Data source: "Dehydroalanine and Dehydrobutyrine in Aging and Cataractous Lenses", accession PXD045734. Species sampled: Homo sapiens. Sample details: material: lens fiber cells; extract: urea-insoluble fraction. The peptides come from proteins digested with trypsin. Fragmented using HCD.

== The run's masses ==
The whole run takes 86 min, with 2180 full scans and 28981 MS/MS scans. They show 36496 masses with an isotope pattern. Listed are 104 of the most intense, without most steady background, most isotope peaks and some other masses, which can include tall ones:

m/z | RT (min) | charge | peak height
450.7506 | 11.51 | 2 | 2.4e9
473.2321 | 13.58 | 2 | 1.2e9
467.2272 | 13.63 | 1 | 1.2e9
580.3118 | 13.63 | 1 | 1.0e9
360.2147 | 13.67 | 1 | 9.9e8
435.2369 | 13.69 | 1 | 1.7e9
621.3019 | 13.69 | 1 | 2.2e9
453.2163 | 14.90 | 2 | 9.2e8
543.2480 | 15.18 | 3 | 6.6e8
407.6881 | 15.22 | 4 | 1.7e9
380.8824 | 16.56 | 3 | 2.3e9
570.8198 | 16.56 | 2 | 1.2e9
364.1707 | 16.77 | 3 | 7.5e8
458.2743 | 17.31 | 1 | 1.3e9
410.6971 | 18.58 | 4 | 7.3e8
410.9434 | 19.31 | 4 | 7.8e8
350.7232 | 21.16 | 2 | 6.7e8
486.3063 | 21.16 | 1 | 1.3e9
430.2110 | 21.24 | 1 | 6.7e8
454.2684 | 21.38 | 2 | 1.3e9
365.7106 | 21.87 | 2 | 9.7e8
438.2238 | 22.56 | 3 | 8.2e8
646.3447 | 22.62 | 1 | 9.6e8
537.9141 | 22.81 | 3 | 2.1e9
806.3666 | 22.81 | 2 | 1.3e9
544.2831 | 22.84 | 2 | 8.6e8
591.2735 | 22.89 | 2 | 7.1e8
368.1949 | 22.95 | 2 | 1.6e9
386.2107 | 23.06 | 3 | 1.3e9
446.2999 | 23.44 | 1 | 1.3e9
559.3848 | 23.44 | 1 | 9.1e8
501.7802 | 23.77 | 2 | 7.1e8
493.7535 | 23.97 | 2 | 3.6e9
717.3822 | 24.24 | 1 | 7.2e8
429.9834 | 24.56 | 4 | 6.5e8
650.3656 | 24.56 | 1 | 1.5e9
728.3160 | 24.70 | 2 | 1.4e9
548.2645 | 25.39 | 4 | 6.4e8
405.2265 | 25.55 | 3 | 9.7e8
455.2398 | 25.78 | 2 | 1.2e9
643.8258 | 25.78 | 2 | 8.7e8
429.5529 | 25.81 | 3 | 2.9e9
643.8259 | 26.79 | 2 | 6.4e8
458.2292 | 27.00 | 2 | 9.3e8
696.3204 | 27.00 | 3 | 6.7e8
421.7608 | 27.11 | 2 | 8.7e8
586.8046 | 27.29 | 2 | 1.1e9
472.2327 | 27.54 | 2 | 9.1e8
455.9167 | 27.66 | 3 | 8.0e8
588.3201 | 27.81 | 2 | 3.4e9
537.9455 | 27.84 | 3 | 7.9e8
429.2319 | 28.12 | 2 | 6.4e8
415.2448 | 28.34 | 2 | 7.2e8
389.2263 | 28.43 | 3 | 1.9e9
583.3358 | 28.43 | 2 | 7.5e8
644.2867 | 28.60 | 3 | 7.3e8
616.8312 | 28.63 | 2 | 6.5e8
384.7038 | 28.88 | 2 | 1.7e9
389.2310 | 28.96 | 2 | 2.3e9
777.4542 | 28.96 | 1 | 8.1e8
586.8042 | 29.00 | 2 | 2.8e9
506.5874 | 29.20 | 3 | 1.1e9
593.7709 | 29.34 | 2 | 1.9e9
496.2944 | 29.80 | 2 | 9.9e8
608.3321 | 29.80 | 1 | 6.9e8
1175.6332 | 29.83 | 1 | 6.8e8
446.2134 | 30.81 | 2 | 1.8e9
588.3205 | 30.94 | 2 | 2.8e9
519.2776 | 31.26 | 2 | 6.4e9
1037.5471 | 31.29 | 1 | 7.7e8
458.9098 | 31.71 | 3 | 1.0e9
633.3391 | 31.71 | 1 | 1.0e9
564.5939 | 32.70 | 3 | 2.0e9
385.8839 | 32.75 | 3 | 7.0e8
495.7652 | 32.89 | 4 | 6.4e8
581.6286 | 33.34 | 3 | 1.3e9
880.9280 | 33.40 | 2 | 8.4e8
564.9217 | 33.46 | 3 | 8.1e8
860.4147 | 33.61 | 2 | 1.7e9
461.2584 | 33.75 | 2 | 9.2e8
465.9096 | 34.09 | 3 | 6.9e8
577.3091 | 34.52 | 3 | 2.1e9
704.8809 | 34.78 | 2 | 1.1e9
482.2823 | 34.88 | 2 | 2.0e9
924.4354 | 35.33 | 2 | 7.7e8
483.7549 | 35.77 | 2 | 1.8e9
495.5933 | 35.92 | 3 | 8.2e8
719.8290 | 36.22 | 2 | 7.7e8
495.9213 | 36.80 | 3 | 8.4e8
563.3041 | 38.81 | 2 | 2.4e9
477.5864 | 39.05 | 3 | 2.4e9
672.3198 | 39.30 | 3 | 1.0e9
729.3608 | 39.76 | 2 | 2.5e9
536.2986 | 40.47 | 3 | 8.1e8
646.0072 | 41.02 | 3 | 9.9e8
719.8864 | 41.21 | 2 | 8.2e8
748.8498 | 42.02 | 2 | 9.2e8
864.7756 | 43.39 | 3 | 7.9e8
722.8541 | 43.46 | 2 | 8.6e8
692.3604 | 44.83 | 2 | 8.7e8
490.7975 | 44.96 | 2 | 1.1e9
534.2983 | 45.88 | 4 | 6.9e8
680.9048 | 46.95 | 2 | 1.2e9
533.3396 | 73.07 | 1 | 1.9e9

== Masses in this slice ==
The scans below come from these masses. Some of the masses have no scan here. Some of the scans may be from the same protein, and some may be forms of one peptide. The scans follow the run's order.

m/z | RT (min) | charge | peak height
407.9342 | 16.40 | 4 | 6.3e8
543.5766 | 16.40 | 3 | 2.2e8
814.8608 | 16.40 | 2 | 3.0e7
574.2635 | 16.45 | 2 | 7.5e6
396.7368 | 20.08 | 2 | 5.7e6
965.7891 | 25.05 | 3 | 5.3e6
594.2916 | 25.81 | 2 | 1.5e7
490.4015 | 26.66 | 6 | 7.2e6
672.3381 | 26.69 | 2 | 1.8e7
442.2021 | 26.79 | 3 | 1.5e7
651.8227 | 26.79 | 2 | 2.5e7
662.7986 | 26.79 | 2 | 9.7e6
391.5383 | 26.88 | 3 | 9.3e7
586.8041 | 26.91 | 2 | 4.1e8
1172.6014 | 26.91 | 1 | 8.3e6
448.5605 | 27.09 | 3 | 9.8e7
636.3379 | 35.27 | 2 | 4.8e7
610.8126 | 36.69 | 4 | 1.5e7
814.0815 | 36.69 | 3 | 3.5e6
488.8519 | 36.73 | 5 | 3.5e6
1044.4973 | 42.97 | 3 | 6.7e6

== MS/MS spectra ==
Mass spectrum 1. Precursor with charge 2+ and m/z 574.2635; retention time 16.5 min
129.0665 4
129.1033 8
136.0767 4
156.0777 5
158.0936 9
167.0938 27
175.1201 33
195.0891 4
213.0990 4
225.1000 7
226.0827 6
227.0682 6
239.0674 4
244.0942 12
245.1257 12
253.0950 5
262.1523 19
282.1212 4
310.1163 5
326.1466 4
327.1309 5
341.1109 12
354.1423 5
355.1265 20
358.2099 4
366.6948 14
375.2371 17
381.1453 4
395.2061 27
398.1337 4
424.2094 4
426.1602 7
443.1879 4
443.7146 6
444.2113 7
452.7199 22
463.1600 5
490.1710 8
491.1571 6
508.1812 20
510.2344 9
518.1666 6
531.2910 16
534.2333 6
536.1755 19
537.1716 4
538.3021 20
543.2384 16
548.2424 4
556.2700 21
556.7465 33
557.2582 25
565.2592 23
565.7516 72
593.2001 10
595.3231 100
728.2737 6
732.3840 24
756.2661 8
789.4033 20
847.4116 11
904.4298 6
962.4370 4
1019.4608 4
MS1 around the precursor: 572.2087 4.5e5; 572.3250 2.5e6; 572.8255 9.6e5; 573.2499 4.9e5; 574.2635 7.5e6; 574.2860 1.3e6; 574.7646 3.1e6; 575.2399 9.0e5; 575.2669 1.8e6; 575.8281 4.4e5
Peak labels: 175.1201 y1 +R, 262.1523 y2 +S, 375.2371 y3 +I, 538.3021 y4 +Y, 595.3231 y5 +G, 789.4033 y6 +H[Carbamidomethyl], 395.2061 y6++, 904.4298 y7 +D, 452.7199 y7++, 1019.4608 y8 +D, 510.2344 y8++, 244.0942 b2 +QD, 158.0936 y1-NH3, 245.1257 y2-NH3, 358.2099 y3-NH3, 443.7146 y7-H2O++, 444.2113 y7-NH3++, 226.0827 b2-H2O, 227.0682 b2-NH3, 341.1109 b3-H2O, 536.1755 b4-NH3, 593.2001 b5-NH3, 756.2661 b6-NH3, 565.2592 p-H2O++, 565.7516 p-NH3++, 282.1212 internal-DH[Carbamidomethyl]-CO, 310.1163 internal-DH[Carbamidomethyl], 136.0767 imm. Y
Putative peptide: QDDH[Carbamidomethyl]GYISR
P(correct): 0.60
Alternative assignments: QDD[Carbamidomethyl]HGYISR [0.10]

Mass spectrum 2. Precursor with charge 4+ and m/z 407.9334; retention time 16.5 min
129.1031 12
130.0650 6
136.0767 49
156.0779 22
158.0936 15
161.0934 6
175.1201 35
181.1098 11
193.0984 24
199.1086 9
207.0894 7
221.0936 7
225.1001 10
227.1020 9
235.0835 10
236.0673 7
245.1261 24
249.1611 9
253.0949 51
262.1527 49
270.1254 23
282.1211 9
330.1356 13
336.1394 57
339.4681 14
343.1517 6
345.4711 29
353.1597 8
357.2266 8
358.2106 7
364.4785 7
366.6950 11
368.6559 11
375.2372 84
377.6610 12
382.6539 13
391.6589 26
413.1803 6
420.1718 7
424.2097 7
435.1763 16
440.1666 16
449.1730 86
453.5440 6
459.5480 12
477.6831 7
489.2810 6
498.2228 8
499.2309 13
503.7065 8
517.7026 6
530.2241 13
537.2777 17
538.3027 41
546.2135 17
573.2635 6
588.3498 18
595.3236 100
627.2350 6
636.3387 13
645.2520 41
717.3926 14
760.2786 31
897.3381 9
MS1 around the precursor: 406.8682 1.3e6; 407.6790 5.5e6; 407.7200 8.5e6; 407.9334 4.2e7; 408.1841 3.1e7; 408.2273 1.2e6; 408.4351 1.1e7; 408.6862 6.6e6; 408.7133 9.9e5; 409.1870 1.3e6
Peak labels: 175.1201 y1 +R, 262.1527 y2 +S, 375.2372 y3 +I, 538.3027 y4 +Y, 595.3236 y5 +G, 366.6950 y6++ +H, 424.2097 y7++ +D, 459.5480 y11+++, 253.0949 b2 +HN[Deamidated], 391.6589 b6++, 897.3381 b7 +D, 449.1730 b7++, 517.7026 b8++ +H, 345.4711 b8+++, 546.2135 b9++ +G, 364.4785 b9+++, 158.0936 y1-NH3, 245.1261 y2-NH3, 357.2266 y3-H2O, 358.2106 y3-NH3, 235.0835 b2-H2O, 236.0673 b2-NH3, 382.6539 b6-H2O++, 440.1666 b7-H2O++, 225.1001 a2, 193.0984 internal-GY-CO, 221.0936 internal-GY, 530.2241 internal-N[Deamidated]ERQ[Deamidated], 136.0767 imm. Y
Putative peptide: HN[Deamidated]ERQ[Deamidated]DDHGYISR
P(correct): 0.90

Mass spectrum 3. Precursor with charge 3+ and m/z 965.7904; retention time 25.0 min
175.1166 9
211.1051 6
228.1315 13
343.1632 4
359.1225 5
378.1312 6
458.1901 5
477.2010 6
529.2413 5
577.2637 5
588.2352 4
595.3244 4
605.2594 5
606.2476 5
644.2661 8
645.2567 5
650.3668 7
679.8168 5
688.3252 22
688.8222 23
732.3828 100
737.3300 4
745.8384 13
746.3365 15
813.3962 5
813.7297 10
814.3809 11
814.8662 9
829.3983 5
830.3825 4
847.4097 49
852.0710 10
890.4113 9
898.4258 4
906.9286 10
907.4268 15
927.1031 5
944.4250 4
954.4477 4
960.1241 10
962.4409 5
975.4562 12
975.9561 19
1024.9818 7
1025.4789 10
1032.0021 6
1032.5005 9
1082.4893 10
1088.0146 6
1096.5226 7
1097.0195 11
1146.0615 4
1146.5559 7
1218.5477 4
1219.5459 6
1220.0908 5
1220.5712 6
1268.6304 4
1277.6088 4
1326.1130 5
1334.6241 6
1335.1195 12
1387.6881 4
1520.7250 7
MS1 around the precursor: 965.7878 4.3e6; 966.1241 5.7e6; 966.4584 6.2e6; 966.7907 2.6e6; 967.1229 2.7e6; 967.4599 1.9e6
Against scan 2, this peptide measures about 1266.64 Da heavier. Recurring here: scan 2's y5. Shifted by that mass, divided by the ion's charge: scan 2's b6++ to 1024.9818 (b17++ here), b7++ to 1082.4893 (b18++ here).
Peak labels: 595.3244 y5, 732.3828 y6 +H, 847.4097 y7 +D, 962.4409 y8 +D, 688.3252 y11++ +ERQ, 745.8384 y12++ +N[Deamidated], 906.9286 y15++ +GKH, 975.4562 y16++ +H, 1032.0021 y17++ +I, 1096.5226 y18++ +E, 1146.0615 y19++ +V, 1334.6241 y22++ +DDF, 343.1632 b3 +VQD, 458.1901 b4 +D, 605.2594 b5 +F, 1268.6304 b11, 1520.7250 b13 +HN[Deamidated], 1024.9818 b17++, 1082.4893 b18++ +D, 829.3983 y7-H2O, 830.3825 y7-NH3, 944.4250 y8-H2O, 679.8168 y11-NH3++, 737.3300 y12-NH3++, 1088.0146 y18-NH3++, 1326.1130 y22-NH3++, 588.2352 b5-NH3, 1387.6881 b12-H2O, 577.2637 a5, 960.1241 p-NH3+++, 359.1225 internal-QDD, 378.1312 internal-DDF, 477.2010 internal-DDFV, 529.2413 internal-N[Deamidated]ERQ, 688.8222 y11++ iso1, 746.3365 y12++ iso1, 907.4268 y15++ iso1, 975.9561 y16++ iso1, 1025.4789 b17++ iso1, 1032.5005 y17++ iso1, 1097.0195 y18++ iso1, 1146.5559 y19++ iso1, 1335.1195 y22++ iso1
Putative peptide: VQDDFVEIHGKHN[Deamidated]ERQDDHGYISR
P(correct): 0.90
Alternative assignments: VQDDFVEIHGKHNERQ[Deamidated]DDHGYISR [0.05]

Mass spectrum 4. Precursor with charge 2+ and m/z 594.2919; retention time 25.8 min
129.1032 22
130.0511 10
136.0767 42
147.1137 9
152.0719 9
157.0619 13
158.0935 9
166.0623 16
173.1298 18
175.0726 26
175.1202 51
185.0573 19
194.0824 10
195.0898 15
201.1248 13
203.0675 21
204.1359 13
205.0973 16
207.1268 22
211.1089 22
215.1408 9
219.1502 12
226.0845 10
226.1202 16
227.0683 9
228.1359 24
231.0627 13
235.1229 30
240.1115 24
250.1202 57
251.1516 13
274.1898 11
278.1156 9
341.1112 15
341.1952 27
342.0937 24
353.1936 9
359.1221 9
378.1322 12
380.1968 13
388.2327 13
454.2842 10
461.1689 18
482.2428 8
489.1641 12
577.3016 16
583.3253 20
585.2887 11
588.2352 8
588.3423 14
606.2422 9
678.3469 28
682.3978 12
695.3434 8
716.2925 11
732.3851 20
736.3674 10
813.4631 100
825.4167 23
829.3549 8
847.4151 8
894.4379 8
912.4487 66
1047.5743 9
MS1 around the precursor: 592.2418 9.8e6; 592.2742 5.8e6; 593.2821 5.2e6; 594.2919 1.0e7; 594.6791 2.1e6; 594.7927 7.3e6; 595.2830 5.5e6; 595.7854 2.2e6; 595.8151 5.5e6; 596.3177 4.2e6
Peak labels: 147.1137 y1 +K, 204.1359 y2 +G, 341.1952 y3 +H, 454.2842 y4 +I, 583.3253 y5 +E, 682.3978 y6 +V, 359.1221 b3 +QDD, 129.1032 y1-H2O, 226.0845 b2-H2O, 227.0683 b2-NH3, 341.1112 b3-H2O, 342.0937 b3-NH3, 489.1641 b4-NH3, 588.2352 b5-NH3, 716.2925 b6-H2O, 585.2887 p-H2O++
Putative peptide: QDDFVEIHGK
P(correct): 0.99

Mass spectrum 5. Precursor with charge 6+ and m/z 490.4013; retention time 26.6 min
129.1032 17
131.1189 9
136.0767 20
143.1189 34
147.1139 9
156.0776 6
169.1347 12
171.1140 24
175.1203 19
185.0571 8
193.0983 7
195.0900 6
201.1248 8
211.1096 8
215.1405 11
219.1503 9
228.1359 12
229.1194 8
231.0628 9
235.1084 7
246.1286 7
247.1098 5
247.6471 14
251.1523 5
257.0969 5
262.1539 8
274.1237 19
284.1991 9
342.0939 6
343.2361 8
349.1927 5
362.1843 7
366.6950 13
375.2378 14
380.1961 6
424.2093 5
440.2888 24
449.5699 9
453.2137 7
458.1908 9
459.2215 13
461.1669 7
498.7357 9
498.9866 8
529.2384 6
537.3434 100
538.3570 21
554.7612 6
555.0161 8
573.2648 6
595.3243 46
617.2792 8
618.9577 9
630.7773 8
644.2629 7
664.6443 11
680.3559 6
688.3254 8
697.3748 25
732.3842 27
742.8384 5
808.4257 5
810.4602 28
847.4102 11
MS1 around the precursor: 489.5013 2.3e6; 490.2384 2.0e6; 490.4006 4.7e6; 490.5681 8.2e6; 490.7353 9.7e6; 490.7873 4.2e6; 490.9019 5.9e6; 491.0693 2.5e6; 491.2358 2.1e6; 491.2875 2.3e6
Peak labels: 175.1203 y1 +R, 262.1539 y2 +S, 375.2378 y3 +I, 595.3243 y5 +GY, 732.3842 y6 +H, 366.6950 y6++, 847.4102 y7 +D, 424.2093 y7++, 688.3254 y11++, 459.2215 y11+++, 618.9577 y15+++, 664.6443 y16+++ +H, 228.1359 b2 +VQ, 458.1908 b4 +DD, 211.1096 b2-NH3, 362.1843 internal-EIH-H2O, 380.1961 internal-EIH, 529.2384 internal-ERQD, 136.0767 imm. Y
Putative peptide: VQDDFVEIHGK[Carbamyl]HNERQDDHGYISR
P(correct): 0.30

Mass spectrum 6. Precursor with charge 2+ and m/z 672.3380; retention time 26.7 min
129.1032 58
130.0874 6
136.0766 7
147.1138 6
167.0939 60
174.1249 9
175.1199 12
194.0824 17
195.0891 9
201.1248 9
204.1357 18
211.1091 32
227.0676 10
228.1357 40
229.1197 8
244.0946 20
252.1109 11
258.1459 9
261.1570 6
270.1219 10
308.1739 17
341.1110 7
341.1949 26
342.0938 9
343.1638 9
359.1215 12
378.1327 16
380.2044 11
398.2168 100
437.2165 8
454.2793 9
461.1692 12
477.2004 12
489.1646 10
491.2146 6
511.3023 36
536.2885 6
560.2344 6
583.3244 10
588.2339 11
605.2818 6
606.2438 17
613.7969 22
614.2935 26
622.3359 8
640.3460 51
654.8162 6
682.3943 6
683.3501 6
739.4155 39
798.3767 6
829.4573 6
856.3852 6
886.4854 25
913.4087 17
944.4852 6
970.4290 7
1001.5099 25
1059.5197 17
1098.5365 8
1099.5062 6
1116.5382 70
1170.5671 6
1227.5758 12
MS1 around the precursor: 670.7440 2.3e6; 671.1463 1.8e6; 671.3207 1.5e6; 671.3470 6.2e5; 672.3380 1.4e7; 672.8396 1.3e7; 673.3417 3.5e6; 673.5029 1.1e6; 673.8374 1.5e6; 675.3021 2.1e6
Relative to scan 4, the neutral mass is about 156.09 Da heavier. Shared peaks include scan 4's y1 and y2. Shifted by that mass: that scan's y5 to 739.4155 (y6 here).
Peak labels: 147.1138 y1 +K, 204.1357 y2 +G, 398.2168 y3 +H[Carbamidomethyl], 511.3023 y4 +I, 640.3460 y5 +E, 739.4155 y6 +V, 886.4854 y7 +F, 1001.5099 y8 +D, 1116.5382 y9 +D, 228.1357 b2 +VQ, 343.1638 b3 +D, 129.1032 y1-H2O, 130.0874 y1-NH3, 380.2044 y3-H2O, 622.3359 y5-H2O, 1098.5365 y9-H2O, 1099.5062 y9-NH3, 1227.5758 y10-NH3, 613.7969 y10-H2O++, 614.2935 y10-NH3++, 211.1091 b2-NH3, 588.2339 b5-NH3, 201.1248 internal-VE-CO, 229.1197 internal-VE, 244.0946 internal-QD, 252.1109 internal-H[Carbamidomethyl]G, 308.1739 internal-IH[Carbamidomethyl], 359.1215 internal-QDD, 378.1327 internal-DDF, 437.2165 internal-EIH[Carbamidomethyl], 477.2004 internal-DDFV, 491.2146 internal-DFVE, 536.2885 internal-VEIH[Carbamidomethyl]
Putative peptide: VQDDFVEIH[Carbamidomethyl]GK
P(correct): 0.70

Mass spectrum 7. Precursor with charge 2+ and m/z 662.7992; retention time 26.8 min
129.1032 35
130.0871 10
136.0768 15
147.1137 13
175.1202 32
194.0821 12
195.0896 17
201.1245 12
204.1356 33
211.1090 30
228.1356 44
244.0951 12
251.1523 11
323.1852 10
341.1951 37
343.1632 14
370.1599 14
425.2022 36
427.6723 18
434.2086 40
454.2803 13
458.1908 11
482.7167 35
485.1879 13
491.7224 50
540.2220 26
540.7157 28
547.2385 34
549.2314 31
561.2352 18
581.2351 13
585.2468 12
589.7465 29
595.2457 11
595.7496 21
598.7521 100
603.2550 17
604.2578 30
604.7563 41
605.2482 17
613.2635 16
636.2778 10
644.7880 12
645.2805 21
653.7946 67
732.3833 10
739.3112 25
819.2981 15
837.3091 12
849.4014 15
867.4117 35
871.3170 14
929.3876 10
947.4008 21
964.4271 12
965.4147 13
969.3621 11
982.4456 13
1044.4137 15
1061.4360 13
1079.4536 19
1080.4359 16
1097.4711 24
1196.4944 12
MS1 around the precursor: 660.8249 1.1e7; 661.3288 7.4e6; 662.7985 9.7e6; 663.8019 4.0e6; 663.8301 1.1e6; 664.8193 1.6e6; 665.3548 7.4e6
Relative to scan 4, this peptide measures about 137.01 Da heavier. The peaks in common include that scan's y1, y2, y3 and y4.
Peak labels: 147.1137 y1 +K, 204.1356 y2 +G, 341.1951 y3 +H, 454.2803 y4 +I, 867.4117 y7 +FVE[Cation:Ca], 434.2086 y7++, 982.4456 y8 +D, 491.7224 y8++, 1097.4711 y9 +D, 549.2314 y9++, 613.2635 y10++ +Q, 228.1356 b2 +VQ, 343.1632 b3 +D, 458.1908 b4 +D, 871.3170 b7 +FVE[Cation:Ca], 561.2352 b9++ +IH, 589.7465 b10++ +G, 129.1032 y1-H2O, 130.0871 y1-NH3, 323.1852 y3-H2O, 603.2550 y5-H2O, 849.4014 y7-H2O, 425.2022 y7-H2O++, 964.4271 y8-H2O, 965.4147 y8-NH3, 482.7167 y8-H2O++, 1079.4536 y9-H2O, 1080.4359 y9-NH3, 604.2578 y10-H2O++, 604.7563 y10-NH3++, 211.1090 b2-NH3, 581.2351 b10-NH3++, 653.7946 p-H2O++, 195.0896 internal-HG, 244.0951 internal-QD, 251.1523 internal-IH
Putative peptide: VQDDFVEIHGK + a calcium ion in place of two protons (+37.947 Da) (site open)
P(correct): 0.90

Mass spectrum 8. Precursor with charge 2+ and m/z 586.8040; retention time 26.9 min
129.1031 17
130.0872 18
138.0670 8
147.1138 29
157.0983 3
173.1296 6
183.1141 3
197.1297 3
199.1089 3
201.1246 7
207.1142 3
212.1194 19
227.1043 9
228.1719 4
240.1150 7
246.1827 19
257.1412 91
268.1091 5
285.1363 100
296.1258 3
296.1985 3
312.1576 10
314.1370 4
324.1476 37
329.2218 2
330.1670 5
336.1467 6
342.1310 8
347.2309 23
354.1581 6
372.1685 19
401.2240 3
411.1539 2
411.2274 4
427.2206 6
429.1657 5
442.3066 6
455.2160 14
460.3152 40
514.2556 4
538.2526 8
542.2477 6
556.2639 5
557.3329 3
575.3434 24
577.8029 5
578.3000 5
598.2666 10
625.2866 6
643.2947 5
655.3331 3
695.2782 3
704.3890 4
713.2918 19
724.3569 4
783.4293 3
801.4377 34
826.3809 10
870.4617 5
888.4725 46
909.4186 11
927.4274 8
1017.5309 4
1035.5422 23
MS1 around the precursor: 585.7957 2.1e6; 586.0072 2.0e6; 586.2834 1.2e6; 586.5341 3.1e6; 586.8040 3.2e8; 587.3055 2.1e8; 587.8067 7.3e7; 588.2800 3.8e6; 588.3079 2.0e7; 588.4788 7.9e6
Peak labels: 147.1138 y1 +K, 246.1827 y2 +V, 347.2309 y3 +T, 460.3152 y4 +L, 575.3434 y5 +D, 704.3890 y6 +E, 801.4377 y7 +P, 401.2240 y7++, 888.4725 y8 +S, 1035.5422 y9 +F, 285.1363 b2 +HF, 372.1685 b3 +S, 598.2666 b5 +PE, 713.2918 b6 +D, 826.3809 b7 +L, 927.4274 b8 +T, 129.1031 y1-H2O, 130.0872 y1-NH3, 228.1719 y2-H2O, 329.2218 y3-H2O, 442.3066 y4-H2O, 557.3329 y5-H2O, 783.4293 y7-H2O, 870.4617 y8-H2O, 1017.5309 y9-H2O, 354.1581 b3-H2O, 695.2782 b6-H2O, 909.4186 b8-H2O, 455.2160 b8-H2O++, 257.1412 a2, 577.8029 p-H2O++, 173.1296 internal-TV-CO, 183.1141 internal-TV-H2O, 199.1089 internal-PE-CO, 201.1246 internal-TV, 227.1043 internal-PE, 296.1258 internal-SPE-H2O, 312.1576 internal-DLT-H2O, 314.1370 internal-SPE, 330.1670 internal-DLT, 342.1310 internal-PED, 429.1657 internal-SPED, 556.2639 internal-PEDLT, 655.3331 internal-PEDLTV, 578.3000 p-H2O++ iso1
Putative peptide: HFSPEDLTVK
P(correct): 0.99

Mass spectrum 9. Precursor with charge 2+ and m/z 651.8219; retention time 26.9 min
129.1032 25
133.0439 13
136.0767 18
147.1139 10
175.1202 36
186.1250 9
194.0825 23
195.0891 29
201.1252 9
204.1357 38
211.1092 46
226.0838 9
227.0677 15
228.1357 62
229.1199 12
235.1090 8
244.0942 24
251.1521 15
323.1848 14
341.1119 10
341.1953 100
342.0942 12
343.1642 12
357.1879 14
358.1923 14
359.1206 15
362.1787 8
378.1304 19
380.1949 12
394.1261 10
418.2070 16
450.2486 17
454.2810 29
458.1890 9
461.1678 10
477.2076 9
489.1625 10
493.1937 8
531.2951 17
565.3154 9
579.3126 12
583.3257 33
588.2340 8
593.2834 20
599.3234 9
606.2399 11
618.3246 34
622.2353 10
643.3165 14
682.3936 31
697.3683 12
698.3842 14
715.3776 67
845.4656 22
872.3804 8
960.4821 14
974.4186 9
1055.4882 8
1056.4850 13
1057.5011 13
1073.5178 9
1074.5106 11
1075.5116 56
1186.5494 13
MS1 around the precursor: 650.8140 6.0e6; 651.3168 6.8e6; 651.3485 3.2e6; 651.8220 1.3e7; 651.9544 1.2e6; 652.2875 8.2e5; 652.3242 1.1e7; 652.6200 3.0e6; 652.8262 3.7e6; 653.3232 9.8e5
Peak labels: no ion series assigned
Putative peptide: no confident match

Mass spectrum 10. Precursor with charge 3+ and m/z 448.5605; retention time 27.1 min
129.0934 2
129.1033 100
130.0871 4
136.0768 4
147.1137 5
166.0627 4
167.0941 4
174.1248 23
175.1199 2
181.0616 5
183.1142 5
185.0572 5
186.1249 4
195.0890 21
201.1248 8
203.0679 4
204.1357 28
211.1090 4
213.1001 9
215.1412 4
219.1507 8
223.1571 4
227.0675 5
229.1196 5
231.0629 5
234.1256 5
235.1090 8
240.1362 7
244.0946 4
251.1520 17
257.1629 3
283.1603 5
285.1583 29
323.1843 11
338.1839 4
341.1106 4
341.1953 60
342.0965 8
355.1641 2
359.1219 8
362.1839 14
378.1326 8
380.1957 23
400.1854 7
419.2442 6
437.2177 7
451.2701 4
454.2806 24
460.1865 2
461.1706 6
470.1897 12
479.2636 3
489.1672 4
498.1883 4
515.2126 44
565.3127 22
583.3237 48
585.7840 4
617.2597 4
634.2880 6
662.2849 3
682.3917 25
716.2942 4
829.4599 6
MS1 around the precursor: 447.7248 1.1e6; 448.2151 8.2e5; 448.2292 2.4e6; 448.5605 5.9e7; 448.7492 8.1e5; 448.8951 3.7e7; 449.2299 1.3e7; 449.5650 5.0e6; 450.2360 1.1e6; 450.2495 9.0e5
Compared with scan 7, the neutral mass is about 19.08 Da heavier. Recurring here: that scan's y1, y2, y3 and y4.
Peak labels: 147.1137 y1 +K, 204.1357 y2 +G, 341.1953 y3 +H, 454.2806 y4 +I, 583.3237 y5 +E, 682.3917 y6 +V, 829.4599 y7 +F, 285.1583 b2 +[Carbamidomethyl]-VQ, 400.1854 b3 +D, 515.2126 b4 +D, 662.2849 b5 +F, 130.0871 y1-NH3, 186.1249 y2-H2O, 323.1843 y3-H2O, 565.3127 y5-H2O, 283.1603 y5-H2O++, 585.7840 y10-NH3++, 498.1883 b4-NH3, 129.1033 a1, 257.1629 a2, 634.2880 a5, 167.0941 internal-HG-CO, 195.0890 internal-HG, 201.1248 internal-VE-CO, 203.0679 internal-DD-CO, 211.1090 internal-VE-H2O, 223.1571 internal-IH-CO, 229.1196 internal-VE, 231.0629 internal-DD, 244.0946 internal-QD, 251.1520 internal-IH, 359.1219 internal-QDD, 362.1839 internal-EIH-H2O, 378.1326 internal-DDF, 380.1957 internal-EIH, 437.2177 internal-EIHG, 479.2636 internal-VEIH
Putative peptide: [Carbamidomethyl]-VQDDFVEIHGK
P(correct): 0.75

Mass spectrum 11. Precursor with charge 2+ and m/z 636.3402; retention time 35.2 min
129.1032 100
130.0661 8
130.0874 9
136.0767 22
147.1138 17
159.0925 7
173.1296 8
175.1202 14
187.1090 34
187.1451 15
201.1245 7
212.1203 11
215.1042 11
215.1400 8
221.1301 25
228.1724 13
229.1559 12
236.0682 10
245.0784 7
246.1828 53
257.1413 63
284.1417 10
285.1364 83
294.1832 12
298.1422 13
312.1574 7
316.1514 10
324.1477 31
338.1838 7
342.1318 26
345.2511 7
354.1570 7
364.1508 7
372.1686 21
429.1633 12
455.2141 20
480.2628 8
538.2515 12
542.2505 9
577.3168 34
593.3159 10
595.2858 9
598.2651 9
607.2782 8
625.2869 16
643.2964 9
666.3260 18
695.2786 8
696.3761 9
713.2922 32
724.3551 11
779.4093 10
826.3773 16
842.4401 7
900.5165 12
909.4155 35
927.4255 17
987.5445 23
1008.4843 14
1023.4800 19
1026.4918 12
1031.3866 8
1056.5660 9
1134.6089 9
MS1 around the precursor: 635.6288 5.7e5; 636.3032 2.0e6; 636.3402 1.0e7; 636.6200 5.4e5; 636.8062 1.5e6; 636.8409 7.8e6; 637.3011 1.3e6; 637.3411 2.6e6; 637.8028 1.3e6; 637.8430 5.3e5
Against scan 8, this peptide measures about 99.07 Da heavier. Recurring here: scan 8's b2, b3, b5, b6, b7 and b8. Moved by the same mass: that scan's y1 to 246.1828 (y2 here), y2 to 345.2511 (y3 here), y7 to 900.5165 (y8 here), y8 to 987.5445 (y9 here), y9 to 1134.6089 (y10 here).
Peak labels: 246.1828 y2 +KV, 345.2511 y3 +V, 900.5165 y8, 987.5445 y9 +S, 1134.6089 y10 +F, 285.1364 b2 +HF, 372.1686 b3 +S, 598.2651 b5 +PE, 713.2922 b6 +D, 826.3773 b7 +L, 927.4255 b8 +T, 1026.4918 b9 +V, 228.1724 y2-H2O, 229.1559 y2-NH3, 354.1570 b3-H2O, 695.2786 b6-H2O, 909.4155 b8-H2O, 455.2141 b8-H2O++, 1008.4843 b9-H2O, 257.1413 a2, 173.1296 internal-TV-CO, 187.1451 internal-LT-CO, 201.1245 internal-TV, 215.1400 internal-LT, 245.0784 internal-ED, 342.1318 internal-PED, 429.1633 internal-SPED
Putative peptide: HFSPEDLTVKV
P(correct): 0.99

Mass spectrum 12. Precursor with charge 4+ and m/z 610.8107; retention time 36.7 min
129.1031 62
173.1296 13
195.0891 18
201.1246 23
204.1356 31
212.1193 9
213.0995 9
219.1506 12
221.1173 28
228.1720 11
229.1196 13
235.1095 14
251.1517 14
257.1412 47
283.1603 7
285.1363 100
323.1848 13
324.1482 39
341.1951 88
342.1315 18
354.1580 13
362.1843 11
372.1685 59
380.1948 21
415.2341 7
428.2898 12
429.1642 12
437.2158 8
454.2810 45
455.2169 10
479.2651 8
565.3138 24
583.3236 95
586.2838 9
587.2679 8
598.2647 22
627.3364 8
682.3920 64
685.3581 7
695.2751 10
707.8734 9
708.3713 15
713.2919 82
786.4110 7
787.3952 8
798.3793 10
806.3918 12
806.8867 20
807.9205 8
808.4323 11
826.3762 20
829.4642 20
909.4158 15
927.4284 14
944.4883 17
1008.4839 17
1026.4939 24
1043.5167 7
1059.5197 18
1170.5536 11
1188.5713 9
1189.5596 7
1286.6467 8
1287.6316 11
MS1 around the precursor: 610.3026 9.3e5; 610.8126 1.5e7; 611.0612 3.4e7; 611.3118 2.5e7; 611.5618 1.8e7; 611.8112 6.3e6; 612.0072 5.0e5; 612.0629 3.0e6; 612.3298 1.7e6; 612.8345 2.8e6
Relative to scan 11, the neutral mass is about 1168.55 Da heavier. Recurring here: that scan's b2, b3, b5, b6, b7, b8 and b9.
Peak labels: 204.1356 y2 +GK, 341.1951 y3 +H, 454.2810 y4 +I, 583.3236 y5 +E, 682.3920 y6 +V, 829.4642 y7 +F, 415.2341 y7++, 944.4883 y8 +D, 1059.5197 y9 +D, 1286.6467 y11 +VQ, 707.8734 y12++ +K, 285.1363 b2 +HF, 372.1685 b3 +S, 598.2647 b5 +PE, 713.2919 b6 +D, 826.3762 b7 +L, 927.4284 b8 +T, 1026.4939 b9 +V, 627.3364 b11++ +KV, 806.3918 b14++ +QDD, 129.1031 y1-H2O, 323.1848 y3-H2O, 565.3138 y5-H2O, 283.1603 y5-H2O++, 1170.5536 y10-NH3, 354.1580 b3-H2O, 909.4158 b8-H2O, 1008.4839 b9-H2O, 257.1412 a2, 798.3793 a7, 173.1296 internal-TV-CO, 195.0891 internal-HG, 201.1246 internal-TV, 228.1720 internal-VK, 229.1196 internal-DL, 235.1095 internal-FS, 251.1517 internal-IH, 342.1315 internal-PED, 362.1843 internal-EIH-H2O, 380.1948 internal-EIH, 428.2898 internal-TVKV, 429.1642 internal-SPED, 437.2158 internal-EIHG, 455.2169 internal-PEDL, 479.2651 internal-VEIH, 708.3713 y12++ iso1, 806.8867 b14++ iso1
Putative peptide: HFSPEDLTVKVQDDFVEIHGK
P(correct): 0.99

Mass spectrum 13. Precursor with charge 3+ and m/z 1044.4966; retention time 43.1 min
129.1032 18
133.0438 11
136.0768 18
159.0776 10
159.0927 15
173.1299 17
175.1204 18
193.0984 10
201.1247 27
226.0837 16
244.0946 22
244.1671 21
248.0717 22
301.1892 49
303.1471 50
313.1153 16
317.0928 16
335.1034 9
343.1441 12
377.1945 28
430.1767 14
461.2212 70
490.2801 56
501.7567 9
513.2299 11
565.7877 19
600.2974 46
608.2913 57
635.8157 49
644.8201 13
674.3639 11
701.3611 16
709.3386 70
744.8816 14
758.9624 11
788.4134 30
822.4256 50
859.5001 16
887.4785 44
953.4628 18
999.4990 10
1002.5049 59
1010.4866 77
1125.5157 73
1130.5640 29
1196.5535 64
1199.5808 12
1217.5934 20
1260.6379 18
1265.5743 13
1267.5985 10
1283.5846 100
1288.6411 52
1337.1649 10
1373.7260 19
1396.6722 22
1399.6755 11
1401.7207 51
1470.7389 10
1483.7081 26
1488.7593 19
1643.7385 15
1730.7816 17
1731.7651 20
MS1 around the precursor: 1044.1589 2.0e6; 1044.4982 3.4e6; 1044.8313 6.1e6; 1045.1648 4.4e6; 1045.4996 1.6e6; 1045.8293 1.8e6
Peak labels: 244.1671 y2 +PK, 301.1892 y3 +G, 461.2212 y4 +C[Carbamidomethyl], 608.2913 y5 +F, 709.3386 y6 +T, 822.4256 y7 +L, 953.4628 y8 +M, 1010.4866 y9 +G, 1125.5157 y10 +D, 1196.5535 y11 +A, 1283.5846 y12 +S, 1396.6722 y13 +L, 1483.7081 y14 +S, 1643.7385 y15 +C[Carbamidomethyl], 1730.7816 y16 +S, 377.1945 b2 +[Carbamidomethyl]-YR, 490.2801 b3 +L, 674.3639 b5 +PS, 788.4134 b6 +N, 887.4785 b7 +V, 1002.5049 b8 +D, 501.7567 b8++, 1130.5640 b9 +Q, 565.7877 b9++, 1217.5934 b10 +S, 1288.6411 b11 +A, 644.8201 b11++, 1401.7207 b12 +L, 701.3611 b12++, 1488.7593 b13 +S, 744.8816 b13++, 129.1032 y1-H2O, 1265.5743 y12-H2O, 1199.5808 b10-H2O, 600.2974 b10-H2O++, 635.8157 b11-H2O++, 1470.7389 b13-H2O, 193.0984 a1, 1260.6379 a11, 1373.7260 a12, 159.0776 internal-SA, 173.1299 internal-LS-CO, 201.1247 internal-LS, 244.0946 internal-DQ, 248.0717 internal-SC[Carbamidomethyl], 317.0928 internal-SC[Carbamidomethyl]S-H2O, 335.1034 internal-SC[Carbamidomethyl]S, 513.2299 internal-PSNVD, 133.0438 imm. C(cam), 136.0768 imm. Y
Putative peptide: [Carbamidomethyl]-YRLPSNVDQSALSC[Carbamidomethyl]SLSADGMLTFC[Carbamidomethyl]GPK
P(correct): 0.60

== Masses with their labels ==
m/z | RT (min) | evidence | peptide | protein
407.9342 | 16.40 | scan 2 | HN[Deamidated]ERQ[Deamidated]DDHGYISR | CRYAA
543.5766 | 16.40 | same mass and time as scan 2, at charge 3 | HN[Deamidated]ERQ[Deamidated]DDHGYISR | CRYAA
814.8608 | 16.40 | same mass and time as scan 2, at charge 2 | HN[Deamidated]ERQ[Deamidated]DDHGYISR | CRYAA
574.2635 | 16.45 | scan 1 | QDDH[Carbamidomethyl]GYISR (uncertain) | CRYAA, if the peptide is right
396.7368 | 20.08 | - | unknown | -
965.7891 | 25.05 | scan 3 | VQDDFVEIHGKHN[Deamidated]ERQDDHGYISR (site uncertain) | CRYAA
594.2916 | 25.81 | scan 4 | QDDFVEIHGK | CRYAA
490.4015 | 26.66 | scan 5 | VQDDFVEIHGK[Carbamyl]HNERQDDHGYISR (only a guess) | CRYAA, if the peptide is right
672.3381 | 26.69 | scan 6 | VQDDFVEIH[Carbamidomethyl]GK (uncertain) | CRYAA, if the peptide is right
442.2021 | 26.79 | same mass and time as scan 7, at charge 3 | VQDDFVEIHGK + a calcium ion in place of two protons (+37.947 Da) (site open) | CRYAA
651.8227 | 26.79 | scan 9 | unknown | -
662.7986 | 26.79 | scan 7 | VQDDFVEIHGK with a calcium ion in place of two protons (+37.947 Da) (unlocalised) | CRYAA
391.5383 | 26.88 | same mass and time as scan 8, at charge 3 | HFSPEDLTVK | CRYAA
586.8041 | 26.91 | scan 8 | HFSPEDLTVK | CRYAA
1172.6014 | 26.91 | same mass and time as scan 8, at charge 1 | HFSPEDLTVK | CRYAA
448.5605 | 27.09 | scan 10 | [Carbamidomethyl]-VQDDFVEIHGK (uncertain) | CRYAA, if the peptide is right
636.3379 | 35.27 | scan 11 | HFSPEDLTVKV | CRYAA
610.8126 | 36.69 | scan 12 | HFSPEDLTVKVQDDFVEIHGK | CRYAA
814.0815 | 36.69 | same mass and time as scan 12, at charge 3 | HFSPEDLTVKVQDDFVEIHGK | CRYAA
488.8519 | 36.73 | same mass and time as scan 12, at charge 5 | HFSPEDLTVKVQDDFVEIHGK | CRYAA
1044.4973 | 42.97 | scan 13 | [Carbamidomethyl]-YRLPSNVDQSALSC[Carbamidomethyl]SLSADGMLTFC[Carbamidomethyl]GPK (uncertain) | CRYAA, if the peptide is right

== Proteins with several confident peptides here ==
- Scans 2, 3, 4, 7, 8, 11 and 12: 7 peptides of Alpha-crystallin A chain (CRYAA, P02489). These scans cover residues 79-112 of its 173 residues. Scans 1, 5, 6, 10 and 13 may belong here too.